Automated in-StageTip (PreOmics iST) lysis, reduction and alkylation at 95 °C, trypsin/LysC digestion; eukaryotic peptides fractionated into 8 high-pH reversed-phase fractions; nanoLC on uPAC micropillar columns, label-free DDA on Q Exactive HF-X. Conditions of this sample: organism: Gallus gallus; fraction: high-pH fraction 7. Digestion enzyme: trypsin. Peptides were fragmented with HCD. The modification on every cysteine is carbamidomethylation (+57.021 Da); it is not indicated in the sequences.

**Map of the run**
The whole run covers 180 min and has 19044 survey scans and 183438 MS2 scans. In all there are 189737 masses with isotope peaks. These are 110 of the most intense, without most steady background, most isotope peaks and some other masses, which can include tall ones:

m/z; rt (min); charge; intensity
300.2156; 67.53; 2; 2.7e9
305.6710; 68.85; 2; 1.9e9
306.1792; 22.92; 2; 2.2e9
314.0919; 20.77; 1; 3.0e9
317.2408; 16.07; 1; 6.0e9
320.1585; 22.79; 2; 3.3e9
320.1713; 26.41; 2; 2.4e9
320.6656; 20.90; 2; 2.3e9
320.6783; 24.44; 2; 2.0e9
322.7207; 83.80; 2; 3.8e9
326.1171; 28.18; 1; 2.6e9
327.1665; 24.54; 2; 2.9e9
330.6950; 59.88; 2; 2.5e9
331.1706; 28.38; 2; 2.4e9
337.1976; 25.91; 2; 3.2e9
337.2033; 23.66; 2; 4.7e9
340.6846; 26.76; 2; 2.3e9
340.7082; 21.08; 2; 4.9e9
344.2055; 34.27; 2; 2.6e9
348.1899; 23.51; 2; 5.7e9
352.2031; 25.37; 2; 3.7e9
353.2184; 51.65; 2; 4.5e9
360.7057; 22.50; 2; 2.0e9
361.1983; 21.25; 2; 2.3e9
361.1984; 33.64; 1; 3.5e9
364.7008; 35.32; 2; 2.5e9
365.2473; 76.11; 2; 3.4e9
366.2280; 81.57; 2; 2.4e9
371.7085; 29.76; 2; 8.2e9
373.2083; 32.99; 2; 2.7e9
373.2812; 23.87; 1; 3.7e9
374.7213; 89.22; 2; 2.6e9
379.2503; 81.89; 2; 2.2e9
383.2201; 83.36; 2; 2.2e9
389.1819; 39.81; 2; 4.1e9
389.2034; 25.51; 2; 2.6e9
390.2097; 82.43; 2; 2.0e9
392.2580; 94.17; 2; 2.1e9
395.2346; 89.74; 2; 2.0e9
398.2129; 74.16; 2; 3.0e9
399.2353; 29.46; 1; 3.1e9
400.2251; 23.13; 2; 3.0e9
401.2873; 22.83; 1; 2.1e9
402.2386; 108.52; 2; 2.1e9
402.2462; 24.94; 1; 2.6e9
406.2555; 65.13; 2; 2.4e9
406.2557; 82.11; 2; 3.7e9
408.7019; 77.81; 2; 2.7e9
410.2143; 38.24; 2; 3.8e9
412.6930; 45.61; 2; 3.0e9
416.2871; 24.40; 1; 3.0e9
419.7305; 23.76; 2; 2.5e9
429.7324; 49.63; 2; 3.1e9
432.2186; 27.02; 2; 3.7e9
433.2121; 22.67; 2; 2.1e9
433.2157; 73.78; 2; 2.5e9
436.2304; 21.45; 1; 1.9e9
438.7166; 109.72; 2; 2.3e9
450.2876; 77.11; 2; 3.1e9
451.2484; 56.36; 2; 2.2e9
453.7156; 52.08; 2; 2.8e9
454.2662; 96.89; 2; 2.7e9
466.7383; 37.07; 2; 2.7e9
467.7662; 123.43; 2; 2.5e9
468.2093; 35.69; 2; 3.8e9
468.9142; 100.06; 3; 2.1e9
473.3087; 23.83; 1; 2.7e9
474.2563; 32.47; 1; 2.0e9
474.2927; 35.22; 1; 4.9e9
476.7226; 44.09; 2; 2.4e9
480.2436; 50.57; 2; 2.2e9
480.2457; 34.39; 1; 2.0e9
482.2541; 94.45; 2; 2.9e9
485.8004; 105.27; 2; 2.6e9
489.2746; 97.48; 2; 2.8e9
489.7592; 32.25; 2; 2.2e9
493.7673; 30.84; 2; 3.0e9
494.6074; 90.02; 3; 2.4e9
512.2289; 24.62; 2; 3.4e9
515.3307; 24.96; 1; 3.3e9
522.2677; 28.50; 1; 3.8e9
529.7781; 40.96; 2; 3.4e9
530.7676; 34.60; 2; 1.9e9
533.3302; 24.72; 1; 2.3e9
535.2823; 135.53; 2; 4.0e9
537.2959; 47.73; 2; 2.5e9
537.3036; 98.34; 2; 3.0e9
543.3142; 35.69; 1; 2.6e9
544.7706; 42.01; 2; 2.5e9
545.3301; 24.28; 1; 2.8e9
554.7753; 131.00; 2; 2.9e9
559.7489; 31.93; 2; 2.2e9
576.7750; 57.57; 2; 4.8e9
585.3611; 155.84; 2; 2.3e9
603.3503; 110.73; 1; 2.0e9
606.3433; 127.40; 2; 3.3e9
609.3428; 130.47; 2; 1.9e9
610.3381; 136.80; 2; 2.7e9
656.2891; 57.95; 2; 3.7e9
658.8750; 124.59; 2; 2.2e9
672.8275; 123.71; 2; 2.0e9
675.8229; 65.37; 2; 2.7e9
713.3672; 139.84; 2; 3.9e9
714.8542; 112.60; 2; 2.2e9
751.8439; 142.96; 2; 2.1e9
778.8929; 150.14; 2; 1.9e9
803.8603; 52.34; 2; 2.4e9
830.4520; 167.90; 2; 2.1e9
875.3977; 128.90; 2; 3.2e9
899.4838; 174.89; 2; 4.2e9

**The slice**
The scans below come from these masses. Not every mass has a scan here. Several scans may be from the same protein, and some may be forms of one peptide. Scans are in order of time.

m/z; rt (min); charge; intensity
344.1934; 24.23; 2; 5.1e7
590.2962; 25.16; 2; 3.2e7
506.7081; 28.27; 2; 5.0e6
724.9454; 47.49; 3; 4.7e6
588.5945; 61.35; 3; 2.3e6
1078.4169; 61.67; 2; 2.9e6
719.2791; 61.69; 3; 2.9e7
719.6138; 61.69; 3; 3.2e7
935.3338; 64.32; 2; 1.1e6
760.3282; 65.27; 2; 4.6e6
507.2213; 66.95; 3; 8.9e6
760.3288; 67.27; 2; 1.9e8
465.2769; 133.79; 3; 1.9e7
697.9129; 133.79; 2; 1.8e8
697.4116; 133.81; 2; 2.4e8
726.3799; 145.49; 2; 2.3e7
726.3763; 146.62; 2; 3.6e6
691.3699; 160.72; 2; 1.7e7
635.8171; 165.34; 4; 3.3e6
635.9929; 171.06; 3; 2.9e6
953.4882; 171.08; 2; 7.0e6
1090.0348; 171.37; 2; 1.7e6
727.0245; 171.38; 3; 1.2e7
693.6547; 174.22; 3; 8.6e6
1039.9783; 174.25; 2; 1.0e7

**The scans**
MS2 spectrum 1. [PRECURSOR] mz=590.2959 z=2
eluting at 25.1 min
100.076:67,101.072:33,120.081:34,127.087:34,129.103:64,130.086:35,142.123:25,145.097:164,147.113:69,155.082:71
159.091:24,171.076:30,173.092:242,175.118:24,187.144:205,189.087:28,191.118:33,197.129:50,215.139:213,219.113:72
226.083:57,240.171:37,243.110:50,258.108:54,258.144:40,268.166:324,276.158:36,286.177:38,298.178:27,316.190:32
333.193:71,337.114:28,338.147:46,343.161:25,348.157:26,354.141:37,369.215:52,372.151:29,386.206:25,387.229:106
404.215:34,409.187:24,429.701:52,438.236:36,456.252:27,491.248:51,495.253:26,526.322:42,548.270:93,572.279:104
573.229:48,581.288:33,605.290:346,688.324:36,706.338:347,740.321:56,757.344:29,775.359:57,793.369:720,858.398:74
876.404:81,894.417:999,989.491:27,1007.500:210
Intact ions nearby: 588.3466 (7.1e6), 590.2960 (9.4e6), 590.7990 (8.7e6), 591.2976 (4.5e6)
Fragment matches:
| m/z | ion |
|---|---|
| 147.113 | y1 |
| 276.158 | y2 |
| 404.215 | y3 |
| 491.248 | y4 |
| 548.270 | y5 |
| 605.290 | y6 |
| 706.338 | y7 |
| 793.369 | y8 |
| 894.417 | y9 |
| 1007.500 | y10 |
| 173.092 | b2 |
| 286.177 | b3 |
| 129.103 | y1-18 |
| 130.086 | y1-17 |
| 258.144 | y2-18 |
| 386.206 | y3-18 |
| 688.324 | y7-18 |
| 775.359 | y8-18 |
| 876.404 | y9-18 |
| 989.491 | y10-18 |
| 495.253 | y10-18(2+) |
| 155.082 | b2-18 |
| 268.166 | b3-18 |
| 369.215 | b4-18 |
| 145.097 | a2 |
| 581.288 | precursor-18(2+) |
| 171.076 | int(TS-18) |
| 187.144 | int(TI-28) |
| 189.087 | int(TS) |
| 197.129 | int(TI-18) |
| 215.139 | int(TI) |
| 258.108 | int(QE) |
| 298.178 | int(TIT-18) |
| 316.190 | int(TIT) |
| 101.072 | imm(Q) |
Proposed sequence: ATITSTGGSQEK - 0.99

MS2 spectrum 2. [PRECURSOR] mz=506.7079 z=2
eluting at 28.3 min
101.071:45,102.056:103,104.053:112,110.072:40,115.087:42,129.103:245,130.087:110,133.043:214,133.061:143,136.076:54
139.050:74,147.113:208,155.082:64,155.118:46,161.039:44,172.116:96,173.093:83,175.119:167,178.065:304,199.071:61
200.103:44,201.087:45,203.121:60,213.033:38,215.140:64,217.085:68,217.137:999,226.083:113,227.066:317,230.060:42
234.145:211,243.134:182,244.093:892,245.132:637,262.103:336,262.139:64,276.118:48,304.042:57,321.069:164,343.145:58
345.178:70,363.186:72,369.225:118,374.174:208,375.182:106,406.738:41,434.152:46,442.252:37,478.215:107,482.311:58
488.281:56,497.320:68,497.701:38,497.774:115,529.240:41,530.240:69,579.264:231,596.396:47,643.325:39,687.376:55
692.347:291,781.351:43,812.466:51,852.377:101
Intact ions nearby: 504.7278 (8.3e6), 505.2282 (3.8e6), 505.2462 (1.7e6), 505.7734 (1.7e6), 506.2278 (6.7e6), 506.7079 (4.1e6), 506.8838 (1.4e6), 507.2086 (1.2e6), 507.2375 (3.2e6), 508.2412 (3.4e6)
Fragment matches:
| m/z | ion |
|---|---|
| 147.113 | y1 |
| 234.145 | y2 |
| 363.186 | y3 |
| 478.215 | y4 |
| 579.264 | y5 |
| 692.347 | y6 |
| 852.377 | y7 |
| 321.069 | b2 |
| 434.152 | b3 |
| 129.103 | y1-18 |
| 130.087 | y1-17 |
| 345.178 | y3-18 |
| 133.043 | a1 |
| 497.701 | precursor-18(2+) |
| 102.056 | imm(E) |
Proposed sequence: CCLTDESK - 0.99

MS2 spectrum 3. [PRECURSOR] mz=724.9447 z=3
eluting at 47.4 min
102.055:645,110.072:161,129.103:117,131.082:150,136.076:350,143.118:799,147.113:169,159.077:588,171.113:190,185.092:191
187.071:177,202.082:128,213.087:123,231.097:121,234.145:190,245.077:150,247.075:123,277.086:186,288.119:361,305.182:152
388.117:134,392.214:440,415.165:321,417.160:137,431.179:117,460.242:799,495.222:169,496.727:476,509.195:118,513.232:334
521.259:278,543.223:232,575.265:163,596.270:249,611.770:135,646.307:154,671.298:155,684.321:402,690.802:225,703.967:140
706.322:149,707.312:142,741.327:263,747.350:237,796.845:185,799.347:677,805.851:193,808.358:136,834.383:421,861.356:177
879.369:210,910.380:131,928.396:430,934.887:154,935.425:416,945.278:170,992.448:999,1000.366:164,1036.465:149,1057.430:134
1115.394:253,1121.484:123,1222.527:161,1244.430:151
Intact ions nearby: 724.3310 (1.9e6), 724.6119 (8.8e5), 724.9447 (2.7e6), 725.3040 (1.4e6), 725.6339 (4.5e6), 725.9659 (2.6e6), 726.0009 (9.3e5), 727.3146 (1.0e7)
Fragment matches:
| m/z | ion |
|---|---|
| 147.113 | y1 |
| 305.182 | y3 |
| 392.214 | y4 |
| 521.259 | y5 |
| 684.321 | y6 |
| 799.347 | y7 |
| 928.396 | y8 |
| 1057.430 | y9 |
| 171.113 | b2 |
| 1000.366 | b9 |
| 1115.394 | b10 |
| 1244.430 | b11 |
| 129.103 | y1-18 |
| 910.380 | y8-18 |
| 143.118 | a2 |
| 102.055 | imm(E) |
| 110.072 | imm(H) |
| 136.076 | imm(Y) |
Proposed sequence: GLGEHEM(ox)DDDEEDYESSAK as its M+1 isotope - 0.99

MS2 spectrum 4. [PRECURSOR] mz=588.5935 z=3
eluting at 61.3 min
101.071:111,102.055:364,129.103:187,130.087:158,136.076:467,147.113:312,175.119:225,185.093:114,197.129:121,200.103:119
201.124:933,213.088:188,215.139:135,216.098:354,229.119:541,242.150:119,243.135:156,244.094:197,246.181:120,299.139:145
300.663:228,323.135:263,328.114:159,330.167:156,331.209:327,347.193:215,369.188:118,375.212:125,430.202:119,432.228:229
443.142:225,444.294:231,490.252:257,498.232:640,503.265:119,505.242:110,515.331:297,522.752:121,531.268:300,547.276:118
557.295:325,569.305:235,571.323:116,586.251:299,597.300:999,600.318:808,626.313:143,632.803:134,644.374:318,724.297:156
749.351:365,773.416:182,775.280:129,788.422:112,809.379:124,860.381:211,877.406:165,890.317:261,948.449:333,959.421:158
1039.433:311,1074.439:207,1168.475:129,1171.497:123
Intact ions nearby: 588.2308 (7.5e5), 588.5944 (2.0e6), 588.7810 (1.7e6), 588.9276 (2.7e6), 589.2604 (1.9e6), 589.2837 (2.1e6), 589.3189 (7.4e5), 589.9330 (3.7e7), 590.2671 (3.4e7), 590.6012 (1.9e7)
Fragment matches:
| m/z | ion |
|---|---|
| 175.119 | y1 |
| 331.209 | y3 |
| 444.294 | y4 |
| 515.331 | y5 |
| 644.374 | y6 |
| 773.416 | y7 |
| 430.202 | b4 |
| 775.280 | b7 |
| 890.317 | b8 |
| 102.055 | imm(E) |
Proposed sequence: SRN(deam)ADDDDTEEALGVR - 0.85

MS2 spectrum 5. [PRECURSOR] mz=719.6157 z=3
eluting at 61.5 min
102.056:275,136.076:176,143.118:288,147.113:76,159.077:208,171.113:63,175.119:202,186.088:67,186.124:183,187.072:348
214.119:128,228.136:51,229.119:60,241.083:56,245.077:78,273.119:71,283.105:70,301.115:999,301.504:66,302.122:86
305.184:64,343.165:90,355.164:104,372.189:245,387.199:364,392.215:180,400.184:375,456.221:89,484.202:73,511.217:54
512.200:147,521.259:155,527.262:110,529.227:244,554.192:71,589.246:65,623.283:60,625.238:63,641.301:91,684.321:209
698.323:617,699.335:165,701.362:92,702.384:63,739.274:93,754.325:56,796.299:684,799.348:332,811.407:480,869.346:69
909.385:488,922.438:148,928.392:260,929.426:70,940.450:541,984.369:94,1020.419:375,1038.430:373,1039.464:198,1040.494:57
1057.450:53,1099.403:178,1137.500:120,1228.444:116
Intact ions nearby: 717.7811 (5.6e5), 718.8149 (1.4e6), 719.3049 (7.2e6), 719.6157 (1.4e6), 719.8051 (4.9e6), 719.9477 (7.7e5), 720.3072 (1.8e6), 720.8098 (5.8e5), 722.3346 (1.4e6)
Fragment matches:
| m/z | ion |
|---|---|
| 147.113 | y1 |
| 305.184 | y3 |
| 392.215 | y4 |
| 521.259 | y5 |
| 684.321 | y6 |
| 799.348 | y7 |
| 400.184 | y7(2+) |
| 928.392 | y8 |
| 1057.450 | y9 |
| 529.227 | y9(2+) |
| 171.113 | b2 |
| 228.136 | b3 |
| 623.283 | b6 |
| 754.325 | b7 |
| 869.346 | b8 |
| 984.369 | b9 |
| 1099.403 | b10 |
| 1228.444 | b11 |
| 143.118 | a2 |
| 102.056 | imm(E) |
| 136.076 | imm(Y) |
Proposed sequence: GLGEHEMDDDEEDYESSAK as its M+1 isotope - 0.99

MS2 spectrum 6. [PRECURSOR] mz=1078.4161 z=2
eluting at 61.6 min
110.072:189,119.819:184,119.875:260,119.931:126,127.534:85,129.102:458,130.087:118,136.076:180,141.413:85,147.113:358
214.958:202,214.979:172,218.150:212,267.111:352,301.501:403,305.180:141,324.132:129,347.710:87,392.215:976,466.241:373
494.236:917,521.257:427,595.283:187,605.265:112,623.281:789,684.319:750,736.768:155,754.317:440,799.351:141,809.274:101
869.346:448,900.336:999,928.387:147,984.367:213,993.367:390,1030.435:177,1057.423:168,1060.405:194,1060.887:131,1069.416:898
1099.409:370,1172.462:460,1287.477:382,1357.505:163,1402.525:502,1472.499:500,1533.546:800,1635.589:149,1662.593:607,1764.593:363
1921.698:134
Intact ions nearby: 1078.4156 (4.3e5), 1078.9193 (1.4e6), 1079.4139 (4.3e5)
Fragment matches:
| m/z | ion |
|---|---|
| 147.113 | y1 |
| 218.150 | y2 |
| 305.180 | y3 |
| 392.215 | y4 |
| 521.257 | y5 |
| 684.319 | y6 |
| 799.351 | y7 |
| 928.387 | y8 |
| 1057.423 | y9 |
| 1172.462 | y10 |
| 1287.477 | y11 |
| 1402.525 | y12 |
| 1533.546 | y13 |
| 1662.593 | y14 |
| 900.336 | y15(2+) |
| 993.367 | y17(2+) |
| 494.236 | b5 |
| 623.281 | b6 |
| 754.317 | b7 |
| 869.346 | b8 |
| 984.367 | b9 |
| 1099.409 | b10 |
| 1357.505 | b12 |
| 1472.499 | b13 |
| 736.768 | b13(2+) |
| 1635.589 | b14 |
| 1764.593 | b15 |
| 129.102 | y1-18 |
| 130.087 | y1-17 |
| 605.265 | b6-18 |
| 809.274 | b14-18(2+) |
| 466.241 | a5 |
| 595.283 | a6 |
| 1069.416 | precursor-18(2+) |
| 267.111 | int(EH) |
| 324.132 | int(GEH) |
| 110.072 | imm(H) |
| 136.076 | imm(Y) |
Proposed sequence: GLGEHEMDDDEEDYESSAK - 0.99

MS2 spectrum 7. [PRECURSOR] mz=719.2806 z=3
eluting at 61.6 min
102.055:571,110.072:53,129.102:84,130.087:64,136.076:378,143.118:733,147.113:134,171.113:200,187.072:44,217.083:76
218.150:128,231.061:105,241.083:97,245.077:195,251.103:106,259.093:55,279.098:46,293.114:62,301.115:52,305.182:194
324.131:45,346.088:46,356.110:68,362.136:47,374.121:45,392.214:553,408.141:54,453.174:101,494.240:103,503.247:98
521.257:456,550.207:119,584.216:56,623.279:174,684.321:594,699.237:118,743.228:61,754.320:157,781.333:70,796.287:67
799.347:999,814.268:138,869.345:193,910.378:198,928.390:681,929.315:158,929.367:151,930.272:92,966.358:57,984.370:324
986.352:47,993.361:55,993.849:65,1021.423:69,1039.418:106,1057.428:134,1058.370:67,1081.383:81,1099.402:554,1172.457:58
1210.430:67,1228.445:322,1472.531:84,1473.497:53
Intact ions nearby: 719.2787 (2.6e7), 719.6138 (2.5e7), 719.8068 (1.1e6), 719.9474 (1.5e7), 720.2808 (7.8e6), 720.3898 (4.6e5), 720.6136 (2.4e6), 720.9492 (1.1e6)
Same neutral mass as scan 6, in a different charge state and at about the same time. Shared peaks include scan 6's y4, y5, y6, y7, y8, y9, y10 and y17(2+).
Fragment matches:
| m/z | ion |
|---|---|
| 147.113 | y1 |
| 218.150 | y2 |
| 305.182 | y3 |
| 392.214 | y4 |
| 521.257 | y5 |
| 684.321 | y6 |
| 799.347 | y7 |
| 928.390 | y8 |
| 1057.428 | y9 |
| 1172.457 | y10 |
| 993.361 | y17(2+) |
| 171.113 | b2 |
| 494.240 | b5 |
| 623.279 | b6 |
| 754.320 | b7 |
| 869.345 | b8 |
| 984.370 | b9 |
| 1099.402 | b10 |
| 550.207 | b10(2+) |
| 1228.445 | b11 |
| 129.102 | y1-18 |
| 130.087 | y1-17 |
| 503.247 | y5-18 |
| 781.333 | y7-18 |
| 910.378 | y8-18 |
| 1039.418 | y9-18 |
| 966.358 | b9-18 |
| 1081.383 | b10-18 |
| 1210.430 | b11-18 |
| 143.118 | a2 |
| 187.072 | int(GE) |
| 217.083 | int(ES) |
| 231.061 | int(DD) |
| 241.083 | int(EE-18) |
| 245.077 | int(DE) |
| 251.103 | int(DY-28) |
| 259.093 | int(EE) |
| 279.098 | int(DY) |
| 293.114 | int(YE) |
| 324.131 | int(GEH) |
| 346.088 | int(DDD) |
| 356.110 | int(DEE-18) |
| 374.121 | int(DEE) |
| 408.141 | int(EDY) |
| 453.174 | int(GEHE) |
| 102.055 | imm(E) |
| 110.072 | imm(H) |
| 136.076 | imm(Y) |
Proposed sequence: GLGEHEMDDDEEDYESSAK - 0.99

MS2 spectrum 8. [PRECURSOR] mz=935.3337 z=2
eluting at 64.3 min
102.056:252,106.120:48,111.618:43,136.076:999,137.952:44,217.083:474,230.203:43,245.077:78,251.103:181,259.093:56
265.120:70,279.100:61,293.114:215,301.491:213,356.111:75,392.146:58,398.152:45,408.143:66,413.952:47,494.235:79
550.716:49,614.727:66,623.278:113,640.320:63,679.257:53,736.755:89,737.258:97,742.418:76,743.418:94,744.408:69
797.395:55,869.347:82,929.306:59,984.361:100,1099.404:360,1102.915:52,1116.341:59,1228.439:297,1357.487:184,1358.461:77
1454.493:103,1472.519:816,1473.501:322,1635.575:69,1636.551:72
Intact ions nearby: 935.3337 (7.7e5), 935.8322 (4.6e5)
Relative to scan 6, this peptide measures about 286.16 Da lighter. Shared peaks include scan 6's b6, b8, b9, b10, b12, b13, b13(2+) and b14. Moved by the same mass: that scan's y6 to 398.152 (y3 here), y12 to 1116.341 (y9 here).
Fragment matches:
| m/z | ion |
|---|---|
| 398.152 | y3 |
| 1116.341 | y9 |
| 494.235 | b5 |
| 623.278 | b6 |
| 869.347 | b8 |
| 984.361 | b9 |
| 1099.404 | b10 |
| 1228.439 | b11 |
| 614.727 | b11(2+) |
| 1357.487 | b12 |
| 679.257 | b12(2+) |
| 1472.519 | b13 |
| 736.755 | b13(2+) |
| 1635.575 | b14 |
| 217.083 | y2-18 |
| 1454.493 | b13-18 |
| 245.077 | int(DE) |
| 251.103 | int(DY-28) |
| 259.093 | int(EE) |
| 265.120 | int(YE-28) |
| 279.100 | int(DY) |
| 293.114 | int(YE) |
| 408.143 | int(EDY) |
| 102.056 | imm(E) |
| 136.076 | imm(Y) |
| 737.258 | b13(2+) isotope |
Proposed sequence: GLGEHEMDDDEEDYES - 0.99

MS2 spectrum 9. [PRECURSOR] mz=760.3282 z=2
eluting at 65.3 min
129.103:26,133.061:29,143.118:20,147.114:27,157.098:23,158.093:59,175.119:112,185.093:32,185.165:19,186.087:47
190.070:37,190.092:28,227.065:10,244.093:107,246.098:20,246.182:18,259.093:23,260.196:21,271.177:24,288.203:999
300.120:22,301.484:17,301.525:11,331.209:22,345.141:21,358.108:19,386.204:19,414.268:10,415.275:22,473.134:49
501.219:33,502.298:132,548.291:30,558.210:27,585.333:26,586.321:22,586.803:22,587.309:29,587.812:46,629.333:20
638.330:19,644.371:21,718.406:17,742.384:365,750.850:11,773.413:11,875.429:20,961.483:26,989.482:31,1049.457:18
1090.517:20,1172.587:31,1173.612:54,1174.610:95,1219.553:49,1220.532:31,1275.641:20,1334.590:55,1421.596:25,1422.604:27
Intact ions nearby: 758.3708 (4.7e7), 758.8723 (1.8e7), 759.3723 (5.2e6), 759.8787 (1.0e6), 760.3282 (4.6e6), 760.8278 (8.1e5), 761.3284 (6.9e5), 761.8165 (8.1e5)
Relative to scan 4, the neutral mass is about 244.12 Da lighter. The peaks in common include that scan's y1, y3, y6 and y7. Shifted by that mass: scan 4's b4 to 186.087 (b2 here).
Fragment matches:
| m/z | ion |
|---|---|
| 175.119 | y1 |
| 331.209 | y3 |
| 644.371 | y6 |
| 773.413 | y7 |
| 989.482 | y9 |
| 1219.553 | y11 |
| 186.087 | b2 |
| 158.093 | a2 |
Proposed sequence: NADDDDTEEALGVR - 0.90

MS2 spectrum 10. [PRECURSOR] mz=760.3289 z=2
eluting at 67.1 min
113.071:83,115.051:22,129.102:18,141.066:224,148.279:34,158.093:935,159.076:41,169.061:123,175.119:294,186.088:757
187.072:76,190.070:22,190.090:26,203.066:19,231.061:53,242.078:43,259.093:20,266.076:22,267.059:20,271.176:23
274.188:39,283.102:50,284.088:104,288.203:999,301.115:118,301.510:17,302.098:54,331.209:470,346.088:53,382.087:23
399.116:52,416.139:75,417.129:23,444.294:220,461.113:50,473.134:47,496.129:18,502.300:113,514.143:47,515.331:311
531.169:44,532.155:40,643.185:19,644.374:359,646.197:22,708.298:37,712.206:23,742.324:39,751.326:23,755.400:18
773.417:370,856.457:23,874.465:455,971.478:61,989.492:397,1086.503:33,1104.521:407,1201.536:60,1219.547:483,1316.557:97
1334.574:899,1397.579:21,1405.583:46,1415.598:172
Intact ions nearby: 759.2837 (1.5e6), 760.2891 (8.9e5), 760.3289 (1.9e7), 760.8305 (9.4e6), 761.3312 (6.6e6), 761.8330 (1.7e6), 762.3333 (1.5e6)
The same precursor as scan 9, but 2 min later. The peaks in common include scan 9's b2, y1, y3, y6, y7, y9 and y11.
Fragment matches:
| m/z | ion |
|---|---|
| 175.119 | y1 |
| 274.188 | y2 |
| 331.209 | y3 |
| 444.294 | y4 |
| 515.331 | y5 |
| 644.374 | y6 |
| 773.417 | y7 |
| 874.465 | y8 |
| 989.492 | y9 |
| 1104.521 | y10 |
| 1219.547 | y11 |
| 1334.574 | y12 |
| 186.088 | b2 |
| 301.115 | b3 |
| 416.139 | b4 |
| 531.169 | b5 |
| 646.197 | b6 |
| 755.400 | y7-18 |
| 856.457 | y8-18 |
| 971.478 | y9-18 |
| 1086.503 | y10-18 |
| 1201.536 | y11-18 |
| 1316.557 | y12-18 |
| 169.061 | b2-17 |
| 283.102 | b3-18 |
| 284.088 | b3-17 |
| 399.116 | b4-17 |
| 514.143 | b5-17 |
| 158.093 | a2 |
| 751.326 | precursor-18(2+) |
| 159.076 | int(AD-28) |
| 187.072 | int(AD) |
| 203.066 | int(DD-28) |
| 231.061 | int(DD) |
| 259.093 | int(EE) |
| 302.098 | int(ADD) |
| 346.088 | int(DDD) |
| 417.129 | int(ADDD) |
| 461.113 | int(DDDD) |
Proposed sequence: NADDDDTEEALGVR - 0.99

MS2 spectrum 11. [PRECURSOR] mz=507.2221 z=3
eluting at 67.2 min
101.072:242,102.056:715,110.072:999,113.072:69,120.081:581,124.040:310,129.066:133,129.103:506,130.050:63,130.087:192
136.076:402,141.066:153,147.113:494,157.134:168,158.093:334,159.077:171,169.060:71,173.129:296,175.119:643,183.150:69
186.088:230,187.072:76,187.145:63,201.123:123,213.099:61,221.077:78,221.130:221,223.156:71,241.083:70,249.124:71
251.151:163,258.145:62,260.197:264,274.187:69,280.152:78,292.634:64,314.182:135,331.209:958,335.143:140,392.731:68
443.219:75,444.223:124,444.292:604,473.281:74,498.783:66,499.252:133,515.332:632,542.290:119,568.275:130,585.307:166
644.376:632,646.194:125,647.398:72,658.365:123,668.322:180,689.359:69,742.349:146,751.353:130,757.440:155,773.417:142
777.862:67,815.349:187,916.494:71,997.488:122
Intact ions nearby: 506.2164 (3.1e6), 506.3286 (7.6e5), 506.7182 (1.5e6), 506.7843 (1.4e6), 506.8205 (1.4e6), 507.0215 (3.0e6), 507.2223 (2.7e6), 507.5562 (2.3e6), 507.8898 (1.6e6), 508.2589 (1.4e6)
Same neutral mass as scan 10, at another charge and at about the same time. Shared peaks include scan 10's b6, y1, y2, y3, y4, y5, y6 and y7.
Fragment matches:
| m/z | ion |
|---|---|
| 175.119 | y1 |
| 274.187 | y2 |
| 331.209 | y3 |
| 444.292 | y4 |
| 515.332 | y5 |
| 644.376 | y6 |
| 773.417 | y7 |
| 186.088 | b2 |
| 646.194 | b6 |
| 314.182 | y3-17 |
| 169.060 | b2-17 |
| 158.093 | a2 |
| 102.056 | imm(E) |
Proposed sequence: NADDDDTEEALGVR - 0.99

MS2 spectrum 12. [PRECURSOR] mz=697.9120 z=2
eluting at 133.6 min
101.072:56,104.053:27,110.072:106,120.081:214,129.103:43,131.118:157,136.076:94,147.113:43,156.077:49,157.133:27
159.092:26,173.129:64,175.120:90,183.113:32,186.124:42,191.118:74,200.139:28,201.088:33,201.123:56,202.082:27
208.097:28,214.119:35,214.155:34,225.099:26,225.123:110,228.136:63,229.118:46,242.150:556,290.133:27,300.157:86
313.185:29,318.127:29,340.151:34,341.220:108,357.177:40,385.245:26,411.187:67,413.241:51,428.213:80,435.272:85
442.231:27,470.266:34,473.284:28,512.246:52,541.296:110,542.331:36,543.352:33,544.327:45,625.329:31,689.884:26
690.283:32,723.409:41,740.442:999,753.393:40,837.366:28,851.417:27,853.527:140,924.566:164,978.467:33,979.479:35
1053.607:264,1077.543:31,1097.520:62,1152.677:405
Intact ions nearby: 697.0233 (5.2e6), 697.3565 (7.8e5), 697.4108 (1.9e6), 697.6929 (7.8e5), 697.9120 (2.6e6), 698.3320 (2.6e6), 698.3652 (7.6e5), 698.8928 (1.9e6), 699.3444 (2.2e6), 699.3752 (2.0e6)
Fragment matches:
| m/z | ion |
|---|---|
| 175.120 | y1 |
| 473.284 | y4 |
| 544.327 | y5 |
| 740.442 | y7 |
| 853.527 | y8 |
| 924.566 | y9 |
| 1053.607 | y10 |
| 1152.677 | y11 |
| 242.150 | b2 |
| 341.220 | b3 |
| 470.266 | b4 |
| 541.296 | b5 |
| 723.409 | y7-17 |
| 225.123 | b2-17 |
| 214.155 | a2 |
| 200.139 | int(QV-28) |
| 201.088 | int(EA) |
| 201.123 | int(VE-28) |
| 228.136 | int(QV) |
| 229.118 | int(VE) |
| 300.157 | int(VEA) |
| 313.185 | int(ALQ) |
| 357.177 | int(QVE) |
| 413.241 | int(VEAI) |
| 428.213 | int(QVEA) |
| 101.072 | imm(Q) |
Proposed sequence: IQVEAIPVALQGR as its M+1 isotope - 0.99

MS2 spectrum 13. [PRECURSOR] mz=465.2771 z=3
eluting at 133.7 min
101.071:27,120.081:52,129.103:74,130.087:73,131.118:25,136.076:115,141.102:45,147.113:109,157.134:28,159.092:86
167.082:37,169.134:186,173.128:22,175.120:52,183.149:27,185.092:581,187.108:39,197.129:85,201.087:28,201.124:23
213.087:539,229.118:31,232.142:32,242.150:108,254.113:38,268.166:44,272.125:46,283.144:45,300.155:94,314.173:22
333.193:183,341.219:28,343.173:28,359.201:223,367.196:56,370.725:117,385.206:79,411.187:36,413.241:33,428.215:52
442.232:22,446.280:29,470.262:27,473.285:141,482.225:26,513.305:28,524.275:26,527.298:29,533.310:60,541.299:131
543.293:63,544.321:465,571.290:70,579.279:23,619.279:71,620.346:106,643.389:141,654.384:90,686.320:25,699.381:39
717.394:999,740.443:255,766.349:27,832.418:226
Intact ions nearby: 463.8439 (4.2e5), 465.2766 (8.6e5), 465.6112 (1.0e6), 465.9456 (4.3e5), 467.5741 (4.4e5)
Fragment matches:
| m/z | ion |
|---|---|
| 175.120 | y1 |
| 232.142 | y2 |
| 473.285 | y4 |
| 544.321 | y5 |
| 643.389 | y6 |
| 740.443 | y7 |
| 370.725 | y7(2+) |
| 242.150 | b2 |
| 341.219 | b3 |
| 470.262 | b4 |
| 541.299 | b5 |
| 654.384 | b6 |
| 343.173 | y3-17 |
| 524.275 | b5-17 |
| 513.305 | a5 |
| 268.166 | int(PVA) |
| 300.155 | int(VEA) |
| 314.173 | int(EAI) |
| 413.241 | int(VEAI) |
| 428.215 | int(QVEA) |
| 101.071 | imm(Q) |
Proposed sequence: IQVEAIPVALQGR - 0.99

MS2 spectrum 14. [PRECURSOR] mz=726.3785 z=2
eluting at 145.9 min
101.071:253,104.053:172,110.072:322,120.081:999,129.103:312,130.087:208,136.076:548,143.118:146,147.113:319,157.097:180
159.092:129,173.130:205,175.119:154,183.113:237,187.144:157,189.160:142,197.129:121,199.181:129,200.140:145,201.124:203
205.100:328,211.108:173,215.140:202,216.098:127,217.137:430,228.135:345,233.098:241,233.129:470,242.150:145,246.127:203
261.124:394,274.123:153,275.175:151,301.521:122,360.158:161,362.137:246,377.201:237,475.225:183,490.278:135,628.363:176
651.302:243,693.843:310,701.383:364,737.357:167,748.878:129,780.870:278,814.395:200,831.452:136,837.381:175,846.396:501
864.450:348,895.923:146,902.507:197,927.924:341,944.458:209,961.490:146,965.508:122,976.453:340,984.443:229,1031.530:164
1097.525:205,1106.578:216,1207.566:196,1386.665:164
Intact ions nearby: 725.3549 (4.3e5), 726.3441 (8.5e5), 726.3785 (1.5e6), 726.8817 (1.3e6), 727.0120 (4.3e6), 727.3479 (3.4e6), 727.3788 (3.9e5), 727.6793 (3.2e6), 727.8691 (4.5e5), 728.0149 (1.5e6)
Fragment matches:
| m/z | ion |
|---|---|
| 147.113 | y1 |
| 701.383 | y7 |
| 864.450 | y8 |
| 233.098 | b2 |
| 362.137 | b3 |
| 475.225 | b4 |
| 961.490 | b8 |
| 129.103 | y1-18 |
| 130.087 | y1-17 |
| 205.100 | a2 |
| 104.053 | imm(M) |
| 136.076 | imm(Y) |
Proposed sequence: TMELIYPLATN(deam)GK - 0.80

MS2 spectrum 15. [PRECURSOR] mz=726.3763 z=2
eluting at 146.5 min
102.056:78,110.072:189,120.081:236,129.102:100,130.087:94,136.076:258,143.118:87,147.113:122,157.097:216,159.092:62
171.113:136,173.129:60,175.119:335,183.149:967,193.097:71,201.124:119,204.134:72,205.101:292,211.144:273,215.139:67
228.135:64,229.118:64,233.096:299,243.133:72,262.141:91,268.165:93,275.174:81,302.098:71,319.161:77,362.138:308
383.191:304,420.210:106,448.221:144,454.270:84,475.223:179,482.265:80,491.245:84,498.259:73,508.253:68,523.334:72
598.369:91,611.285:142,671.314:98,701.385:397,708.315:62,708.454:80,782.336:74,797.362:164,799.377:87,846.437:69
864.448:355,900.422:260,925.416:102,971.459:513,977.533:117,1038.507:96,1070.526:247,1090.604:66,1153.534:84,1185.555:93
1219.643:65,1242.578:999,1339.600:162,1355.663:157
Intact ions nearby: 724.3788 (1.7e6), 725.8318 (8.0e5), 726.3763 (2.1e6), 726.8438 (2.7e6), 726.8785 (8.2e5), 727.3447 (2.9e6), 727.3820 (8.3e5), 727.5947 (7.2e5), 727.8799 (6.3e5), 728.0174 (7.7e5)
Fragment matches:
| m/z | ion |
|---|---|
| 147.113 | y1 |
| 204.134 | y2 |
| 319.161 | y3 |
| 420.210 | y4 |
| 491.245 | y5 |
| 701.385 | y7 |
| 864.448 | y8 |
| 977.533 | y9 |
| 1090.604 | y10 |
| 1219.643 | y11 |
| 233.096 | b2 |
| 362.138 | b3 |
| 475.223 | b4 |
| 129.102 | y1-18 |
| 130.087 | y1-17 |
| 846.437 | y8-18 |
| 205.101 | a2 |
| 498.259 | int(PLATN(deam)) |
| 102.056 | imm(E) |
| 136.076 | imm(Y) |
Proposed sequence: TMELIYPLATN(deam)GK - 0.99

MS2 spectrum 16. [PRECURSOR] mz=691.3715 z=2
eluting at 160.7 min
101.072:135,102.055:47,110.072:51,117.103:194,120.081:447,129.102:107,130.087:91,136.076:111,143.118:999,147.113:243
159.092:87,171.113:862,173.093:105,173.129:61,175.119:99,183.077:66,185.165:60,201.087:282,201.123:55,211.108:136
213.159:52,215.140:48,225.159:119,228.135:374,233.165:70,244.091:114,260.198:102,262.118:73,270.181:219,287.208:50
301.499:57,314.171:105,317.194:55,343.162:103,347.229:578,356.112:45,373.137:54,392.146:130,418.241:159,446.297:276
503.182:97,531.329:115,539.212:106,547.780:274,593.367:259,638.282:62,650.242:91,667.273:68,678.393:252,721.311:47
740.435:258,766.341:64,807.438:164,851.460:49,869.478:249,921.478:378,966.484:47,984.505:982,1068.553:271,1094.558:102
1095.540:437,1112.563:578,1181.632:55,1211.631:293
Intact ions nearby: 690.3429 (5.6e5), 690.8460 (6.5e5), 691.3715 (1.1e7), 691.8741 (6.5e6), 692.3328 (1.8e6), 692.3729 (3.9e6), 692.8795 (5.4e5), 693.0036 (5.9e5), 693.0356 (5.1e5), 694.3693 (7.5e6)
Fragment matches:
| m/z | ion |
|---|---|
| 147.113 | y1 |
| 260.198 | y2 |
| 347.229 | y3 |
| 446.297 | y4 |
| 593.367 | y5 |
| 740.435 | y6 |
| 869.478 | y7 |
| 984.505 | y8 |
| 1112.563 | y9 |
| 1211.631 | y10 |
| 171.113 | b2 |
| 270.181 | b3 |
| 129.102 | y1-18 |
| 130.087 | y1-17 |
| 851.460 | y7-18 |
| 1094.558 | y9-18 |
| 1095.540 | y9-17 |
| 547.780 | y9-18(2+) |
| 143.118 | a2 |
| 173.129 | int(SL-28) |
| 185.165 | int(IV-28) |
| 201.123 | int(SL) |
| 213.159 | int(IV) |
| 228.135 | int(VQ) |
| 244.091 | int(QD) |
| 343.162 | int(VQD) |
| 373.137 | int(QDE) |
| 392.146 | int(DEF) |
| 539.212 | int(DEFF) |
| 101.072 | imm(Q) |
| 102.055 | imm(E) |
| 120.081 | imm(F) |
Proposed sequence: GIVQDEFFVSLK - 0.99
Likely interfering peptide: EALFNEFITAAR (2+, m/z 691.36): y1 175.119, b2 201.087, b3 314.171, y3 317.194, y4 418.241, y5 531.329, y6 678.393, y7 807.438, y8 921.478, y9 1068.553, y10 1181.632

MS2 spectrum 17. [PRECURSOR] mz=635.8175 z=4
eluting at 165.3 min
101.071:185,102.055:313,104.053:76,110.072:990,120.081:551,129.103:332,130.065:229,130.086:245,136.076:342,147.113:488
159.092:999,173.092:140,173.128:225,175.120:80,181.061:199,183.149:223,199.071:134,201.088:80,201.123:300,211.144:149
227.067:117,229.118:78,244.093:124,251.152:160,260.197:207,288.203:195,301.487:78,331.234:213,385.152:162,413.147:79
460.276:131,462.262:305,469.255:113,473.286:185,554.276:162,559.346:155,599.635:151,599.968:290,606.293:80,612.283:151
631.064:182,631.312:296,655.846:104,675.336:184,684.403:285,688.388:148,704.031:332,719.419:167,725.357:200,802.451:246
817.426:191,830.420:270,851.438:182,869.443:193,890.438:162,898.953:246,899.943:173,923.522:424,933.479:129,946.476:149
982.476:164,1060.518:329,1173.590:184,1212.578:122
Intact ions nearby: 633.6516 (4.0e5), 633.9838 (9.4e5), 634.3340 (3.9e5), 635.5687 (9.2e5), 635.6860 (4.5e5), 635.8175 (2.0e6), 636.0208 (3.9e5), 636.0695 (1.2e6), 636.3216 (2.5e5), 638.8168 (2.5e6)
Fragment matches:
| m/z | ion |
|---|---|
| 147.113 | y1 |
| 260.197 | y2 |
| 331.234 | y3 |
| 460.276 | y4 |
| 559.346 | y5 |
| 688.388 | y6 |
| 817.426 | y7 |
| 946.476 | y8 |
| 1060.518 | y9 |
| 1173.590 | y10 |
| 830.420 | y14(2+) |
| 898.953 | y15(2+) |
| 599.635 | y15(3+) |
| 704.031 | y18(3+) |
| 244.093 | b2 |
| 129.103 | y1-18 |
| 130.086 | y1-17 |
| 890.438 | y15-17(2+) |
| 227.067 | b2-17 |
| 413.147 | b3-17 |
| 612.283 | b5-18 |
| 725.357 | b6-18 |
| 1212.578 | b10-17 |
| 606.293 | b10-18(2+) |
| 101.071 | a1 |
| 631.064 | precursor-18(4+) |
| 631.312 | precursor-17(4+) |
| 173.092 | int(EA-28) |
| 173.128 | int(SI-28) |
| 201.088 | int(EA) |
| 201.123 | int(SI) |
| 229.118 | int(EV) |
| 251.152 | int(LH) |
| 102.055 | imm(E) |
| 110.072 | imm(H) |
| 136.076 | imm(Y) |
| 159.092 | imm(W) |
| 599.968 | y15(3+) isotope |
Proposed sequence: QDWSILHSYVHLNEEEVEALK as its M+1 isotope - 0.99

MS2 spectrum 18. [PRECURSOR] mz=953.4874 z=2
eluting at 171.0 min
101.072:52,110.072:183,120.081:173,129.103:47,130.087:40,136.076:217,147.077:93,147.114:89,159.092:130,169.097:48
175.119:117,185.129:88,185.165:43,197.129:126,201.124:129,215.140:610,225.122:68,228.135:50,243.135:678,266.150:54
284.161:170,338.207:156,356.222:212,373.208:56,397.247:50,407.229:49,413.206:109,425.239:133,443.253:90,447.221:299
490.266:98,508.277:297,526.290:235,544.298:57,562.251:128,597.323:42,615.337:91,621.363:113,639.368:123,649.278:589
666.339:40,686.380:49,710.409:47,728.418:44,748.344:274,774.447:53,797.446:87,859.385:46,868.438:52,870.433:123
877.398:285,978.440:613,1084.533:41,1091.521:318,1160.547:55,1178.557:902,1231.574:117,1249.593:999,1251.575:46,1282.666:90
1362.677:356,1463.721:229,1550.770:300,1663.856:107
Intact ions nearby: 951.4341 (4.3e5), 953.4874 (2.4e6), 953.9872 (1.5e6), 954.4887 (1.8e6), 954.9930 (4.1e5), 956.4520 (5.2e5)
Fragment matches:
| m/z | ion |
|---|---|
| 147.114 | y1 |
| 447.221 | y4 |
| 562.251 | y5 |
| 649.278 | y6 |
| 748.344 | y7 |
| 877.398 | y8 |
| 978.440 | y9 |
| 1091.521 | y10 |
| 1178.557 | y11 |
| 1249.593 | y12 |
| 1362.677 | y13 |
| 1463.721 | y14 |
| 1550.770 | y15 |
| 1663.856 | y16 |
| 243.135 | b2 |
| 356.222 | b3 |
| 443.253 | b4 |
| 544.298 | b5 |
| 728.418 | b7 |
| 129.103 | y1-18 |
| 130.087 | y1-17 |
| 859.385 | y8-18 |
| 1160.547 | y11-18 |
| 1231.574 | y12-18 |
| 225.122 | b2-18 |
| 338.207 | b3-18 |
| 425.239 | b4-18 |
| 526.290 | b5-18 |
| 639.368 | b6-18 |
| 710.409 | b7-18 |
| 797.446 | b8-18 |
| 215.140 | a2 |
| 185.129 | int(LA) |
| 201.124 | int(LS) |
| 373.208 | int(STLA) |
Proposed sequence: EILSTLASLTEVSDGNEK - 0.99

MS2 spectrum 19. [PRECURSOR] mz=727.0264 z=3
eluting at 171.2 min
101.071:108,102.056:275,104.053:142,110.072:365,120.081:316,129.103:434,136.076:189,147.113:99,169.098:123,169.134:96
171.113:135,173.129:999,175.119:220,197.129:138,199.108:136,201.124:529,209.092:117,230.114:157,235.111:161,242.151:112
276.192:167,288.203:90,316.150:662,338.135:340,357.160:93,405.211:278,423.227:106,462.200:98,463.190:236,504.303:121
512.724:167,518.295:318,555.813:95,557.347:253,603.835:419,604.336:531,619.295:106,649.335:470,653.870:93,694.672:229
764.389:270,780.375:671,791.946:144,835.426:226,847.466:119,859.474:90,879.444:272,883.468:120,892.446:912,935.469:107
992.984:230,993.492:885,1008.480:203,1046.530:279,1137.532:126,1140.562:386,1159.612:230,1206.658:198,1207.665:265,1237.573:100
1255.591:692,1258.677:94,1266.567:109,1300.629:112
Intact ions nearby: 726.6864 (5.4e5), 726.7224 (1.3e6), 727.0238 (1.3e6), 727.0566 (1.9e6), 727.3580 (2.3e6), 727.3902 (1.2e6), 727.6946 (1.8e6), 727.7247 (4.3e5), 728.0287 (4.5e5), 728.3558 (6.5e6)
Fragment matches:
| m/z | ion |
|---|---|
| 175.119 | y1 |
| 405.211 | y3 |
| 518.295 | y4 |
| 649.335 | y5 |
| 780.375 | y6 |
| 879.444 | y7 |
| 1008.480 | y8 |
| 1137.532 | y9 |
| 1266.567 | y10 |
| 557.347 | b5 |
| 1300.629 | b11 |
| 197.129 | b4-17(2+) |
| 357.160 | int(PMQ) |
| 101.071 | imm(Q) |
| 102.056 | imm(E) |
| 104.053 | imm(M) |
| 120.081 | imm(F) |
Proposed sequence: KLPAFPMQEEEVMMLTER - 0.99

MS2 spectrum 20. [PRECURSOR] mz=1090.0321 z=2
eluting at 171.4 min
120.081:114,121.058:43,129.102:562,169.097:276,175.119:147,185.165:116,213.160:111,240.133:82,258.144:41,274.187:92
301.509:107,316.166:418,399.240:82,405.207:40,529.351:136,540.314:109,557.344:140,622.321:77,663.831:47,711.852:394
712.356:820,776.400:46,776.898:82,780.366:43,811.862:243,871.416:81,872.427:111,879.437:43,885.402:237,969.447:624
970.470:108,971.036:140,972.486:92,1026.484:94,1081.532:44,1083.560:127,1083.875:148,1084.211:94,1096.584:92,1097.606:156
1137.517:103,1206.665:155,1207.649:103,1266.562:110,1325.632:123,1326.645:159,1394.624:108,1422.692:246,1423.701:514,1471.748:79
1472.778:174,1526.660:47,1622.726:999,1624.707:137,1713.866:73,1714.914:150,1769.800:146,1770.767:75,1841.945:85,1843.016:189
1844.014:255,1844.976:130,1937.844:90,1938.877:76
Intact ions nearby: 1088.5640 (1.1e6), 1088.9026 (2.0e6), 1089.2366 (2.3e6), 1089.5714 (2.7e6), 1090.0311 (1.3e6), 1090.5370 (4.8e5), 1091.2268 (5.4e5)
The same neutral mass as scan 19, at another charge and at about the same time. The peaks in common include scan 19's b5, y1, y3, y6, y7, y9 and y10.
Fragment matches:
| m/z | ion |
|---|---|
| 175.119 | y1 |
| 405.207 | y3 |
| 780.366 | y6 |
| 879.437 | y7 |
| 1137.517 | y9 |
| 1266.562 | y10 |
| 1394.624 | y11 |
| 1622.726 | y13 |
| 811.862 | y13(2+) |
| 1769.800 | y14 |
| 885.402 | y14(2+) |
| 1937.844 | y16 |
| 969.447 | y16(2+) |
| 557.344 | b5 |
| 540.314 | b5-17 |
| 529.351 | a5 |
| 1081.532 | precursor-17(2+) |
| 316.166 | int(PAF) |
| 120.081 | imm(F) |
Proposed sequence: KLPAFPMQEEEVMMLTER - 0.99

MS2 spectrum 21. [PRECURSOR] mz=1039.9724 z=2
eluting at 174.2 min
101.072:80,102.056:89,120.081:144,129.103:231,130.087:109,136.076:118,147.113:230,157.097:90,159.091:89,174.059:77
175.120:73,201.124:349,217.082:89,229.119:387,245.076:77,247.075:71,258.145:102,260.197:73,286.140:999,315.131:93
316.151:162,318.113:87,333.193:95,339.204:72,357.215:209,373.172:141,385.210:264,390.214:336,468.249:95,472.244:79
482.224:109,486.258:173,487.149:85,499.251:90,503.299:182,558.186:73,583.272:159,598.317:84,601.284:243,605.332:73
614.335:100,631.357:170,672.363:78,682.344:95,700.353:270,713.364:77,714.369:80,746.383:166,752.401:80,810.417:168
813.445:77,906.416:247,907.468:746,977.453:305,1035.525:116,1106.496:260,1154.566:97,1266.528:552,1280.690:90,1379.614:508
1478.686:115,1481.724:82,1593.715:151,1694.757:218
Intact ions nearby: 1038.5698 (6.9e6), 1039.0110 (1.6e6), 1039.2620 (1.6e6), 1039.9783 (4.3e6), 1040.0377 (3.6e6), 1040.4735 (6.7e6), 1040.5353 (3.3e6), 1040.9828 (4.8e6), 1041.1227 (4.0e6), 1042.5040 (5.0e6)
Fragment matches:
| m/z | ion |
|---|---|
| 147.113 | y1 |
| 333.193 | y2 |
| 390.214 | y3 |
| 503.299 | y4 |
| 631.357 | y5 |
| 746.383 | y6 |
| 906.416 | y7 |
| 977.453 | y8 |
| 1106.496 | y9 |
| 1266.528 | y10 |
| 1379.614 | y11 |
| 1478.686 | y12 |
| 1593.715 | y13 |
| 1694.757 | y14 |
| 229.119 | b2 |
| 286.140 | b3 |
| 385.210 | b4 |
| 486.258 | b5 |
| 601.284 | b6 |
| 700.353 | b7 |
| 813.445 | b8 |
| 129.103 | y1-18 |
| 130.087 | y1-17 |
| 614.335 | y5-17 |
| 468.249 | b5-18 |
| 583.272 | b6-18 |
| 682.344 | b7-18 |
| 201.124 | a2 |
| 258.145 | a3 |
| 357.215 | a4 |
| 672.363 | a7 |
| 157.097 | int(GV) |
| 217.082 | int(TD) |
| 316.151 | int(VTD) |
| 373.172 | int(GVTD) |
| 101.072 | imm(Q) |
| 102.056 | imm(E) |
| 159.091 | imm(W) |
Proposed sequence: DLGVTDVLCEACDQLGWK - 0.90

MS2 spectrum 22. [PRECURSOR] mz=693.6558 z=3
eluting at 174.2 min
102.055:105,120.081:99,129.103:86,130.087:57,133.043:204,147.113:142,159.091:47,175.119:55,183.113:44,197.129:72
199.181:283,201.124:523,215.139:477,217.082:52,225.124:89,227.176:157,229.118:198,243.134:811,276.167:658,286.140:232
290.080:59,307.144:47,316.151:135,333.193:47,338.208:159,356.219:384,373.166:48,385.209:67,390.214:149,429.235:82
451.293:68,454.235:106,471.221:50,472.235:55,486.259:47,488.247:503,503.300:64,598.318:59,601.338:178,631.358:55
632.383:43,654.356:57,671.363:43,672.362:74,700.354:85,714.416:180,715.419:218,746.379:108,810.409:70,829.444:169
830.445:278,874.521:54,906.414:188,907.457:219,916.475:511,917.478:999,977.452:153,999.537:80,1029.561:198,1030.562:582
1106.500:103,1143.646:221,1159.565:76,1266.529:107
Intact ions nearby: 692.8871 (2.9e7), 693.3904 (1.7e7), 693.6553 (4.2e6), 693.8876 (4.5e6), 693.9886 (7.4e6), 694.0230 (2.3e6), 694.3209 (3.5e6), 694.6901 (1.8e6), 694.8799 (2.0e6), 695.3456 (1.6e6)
The same neutral mass as scan 21, at another charge and at about the same time. Recurring here: scan 21's y3, y4, y5, y6, y7, y8, y9 and y10.
Fragment matches:
| m/z | ion |
|---|---|
| 147.113 | y1 |
| 333.193 | y2 |
| 390.214 | y3 |
| 503.300 | y4 |
| 631.358 | y5 |
| 746.379 | y6 |
| 906.414 | y7 |
| 977.452 | y8 |
| 1106.500 | y9 |
| 1266.529 | y10 |
| 229.118 | b2 |
| 286.140 | b3 |
| 385.209 | b4 |
| 486.259 | b5 |
| 700.354 | b7 |
| 129.103 | y1-18 |
| 130.087 | y1-17 |
| 201.124 | a2 |
| 672.362 | a7 |
| 316.151 | int(VTD) |
| 429.235 | int(TDVL) |
| 102.055 | imm(E) |
| 133.043 | imm(C(cam)) |
| 159.091 | imm(W) |
Proposed sequence: DLGVTDVLCEACDQLGWK - 0.99
Likely interfering peptide: ELLLSDLLPDTR (2+, m/z 692.89): y1 175.119, b2 243.134, y2 276.167, b3 356.219, y4 488.247, b6 671.363, y6 714.416, y7 829.444, y8 916.475, y9 1029.561

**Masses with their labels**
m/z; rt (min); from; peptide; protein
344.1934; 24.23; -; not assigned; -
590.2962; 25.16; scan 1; ATITSTGGSQEK; LNPEP
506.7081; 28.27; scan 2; CCLTDESK; FAM45A
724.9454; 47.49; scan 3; GLGEHEM(ox)DDDEEDYESSAK as its M+1 isotope; LNPEP
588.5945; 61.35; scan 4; SRN(deam)ADDDDTEEALGVR; DDX47
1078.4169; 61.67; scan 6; GLGEHEMDDDEEDYESSAK; LNPEP
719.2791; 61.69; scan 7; GLGEHEMDDDEEDYESSAK; LNPEP
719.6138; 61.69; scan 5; GLGEHEMDDDEEDYESSAK as its M+1 isotope; LNPEP
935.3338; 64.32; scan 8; GLGEHEMDDDEEDYES; LNPEP
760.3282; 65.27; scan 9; NADDDDTEEALGVR; DDX47
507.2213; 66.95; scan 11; NADDDDTEEALGVR; DDX47
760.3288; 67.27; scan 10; NADDDDTEEALGVR; DDX47
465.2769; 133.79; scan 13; IQVEAIPVALQGR; DDX47
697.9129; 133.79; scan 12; IQVEAIPVALQGR as its M+1 isotope; DDX47
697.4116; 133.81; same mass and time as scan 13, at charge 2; IQVEAIPVALQGR; DDX47
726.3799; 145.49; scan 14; TMELIYPLATN(deam)GK (uncertain); LNPEP, if the peptide is right
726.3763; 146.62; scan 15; TMELIYPLATN(deam)GK; LNPEP
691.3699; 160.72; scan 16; GIVQDEFFVSLK; LNPEP
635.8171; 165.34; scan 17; QDWSILHSYVHLNEEEVEALK as its M+1 isotope; FAM45A
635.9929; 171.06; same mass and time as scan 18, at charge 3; EILSTLASLTEVSDGNEK; FAM45A
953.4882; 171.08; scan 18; EILSTLASLTEVSDGNEK; FAM45A
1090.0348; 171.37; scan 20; KLPAFPMQEEEVMMLTER; DDX47
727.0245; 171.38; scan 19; KLPAFPMQEEEVMMLTER; DDX47
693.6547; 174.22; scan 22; DLGVTDVLCEACDQLGWK; DDX47
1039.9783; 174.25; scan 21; DLGVTDVLCEACDQLGWK; DDX47

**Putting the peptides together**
- Scans 1, 3, 5, 6, 7, 8, 15 and 16: 5 peptides of Leucyl-cystinyl aminopeptidase (LNPEP, A0A8V0YL83). These scans cover residues 67-85, 157-169, 229-240 and 352-363 of its 1034 residues. Scan 14 may belong here too.
- Scans 2, 17 and 18: 3 peptides of Family with sequence similarity 45 member A (FAM45A, A0A8V0X4Q7). These scans cover residues 44-51, 205-225 and 304-321 of its 354 residues.
- Scans 4, 9, 10, 11, 12, 13, 19, 20, 21 and 22: 5 peptides of Probable ATP-dependent RNA helicase DDX47 (DDX47, Q5ZLB0). These scans cover residues 29-46, 51-63, 386-403 and 424-439 of its 453 residues.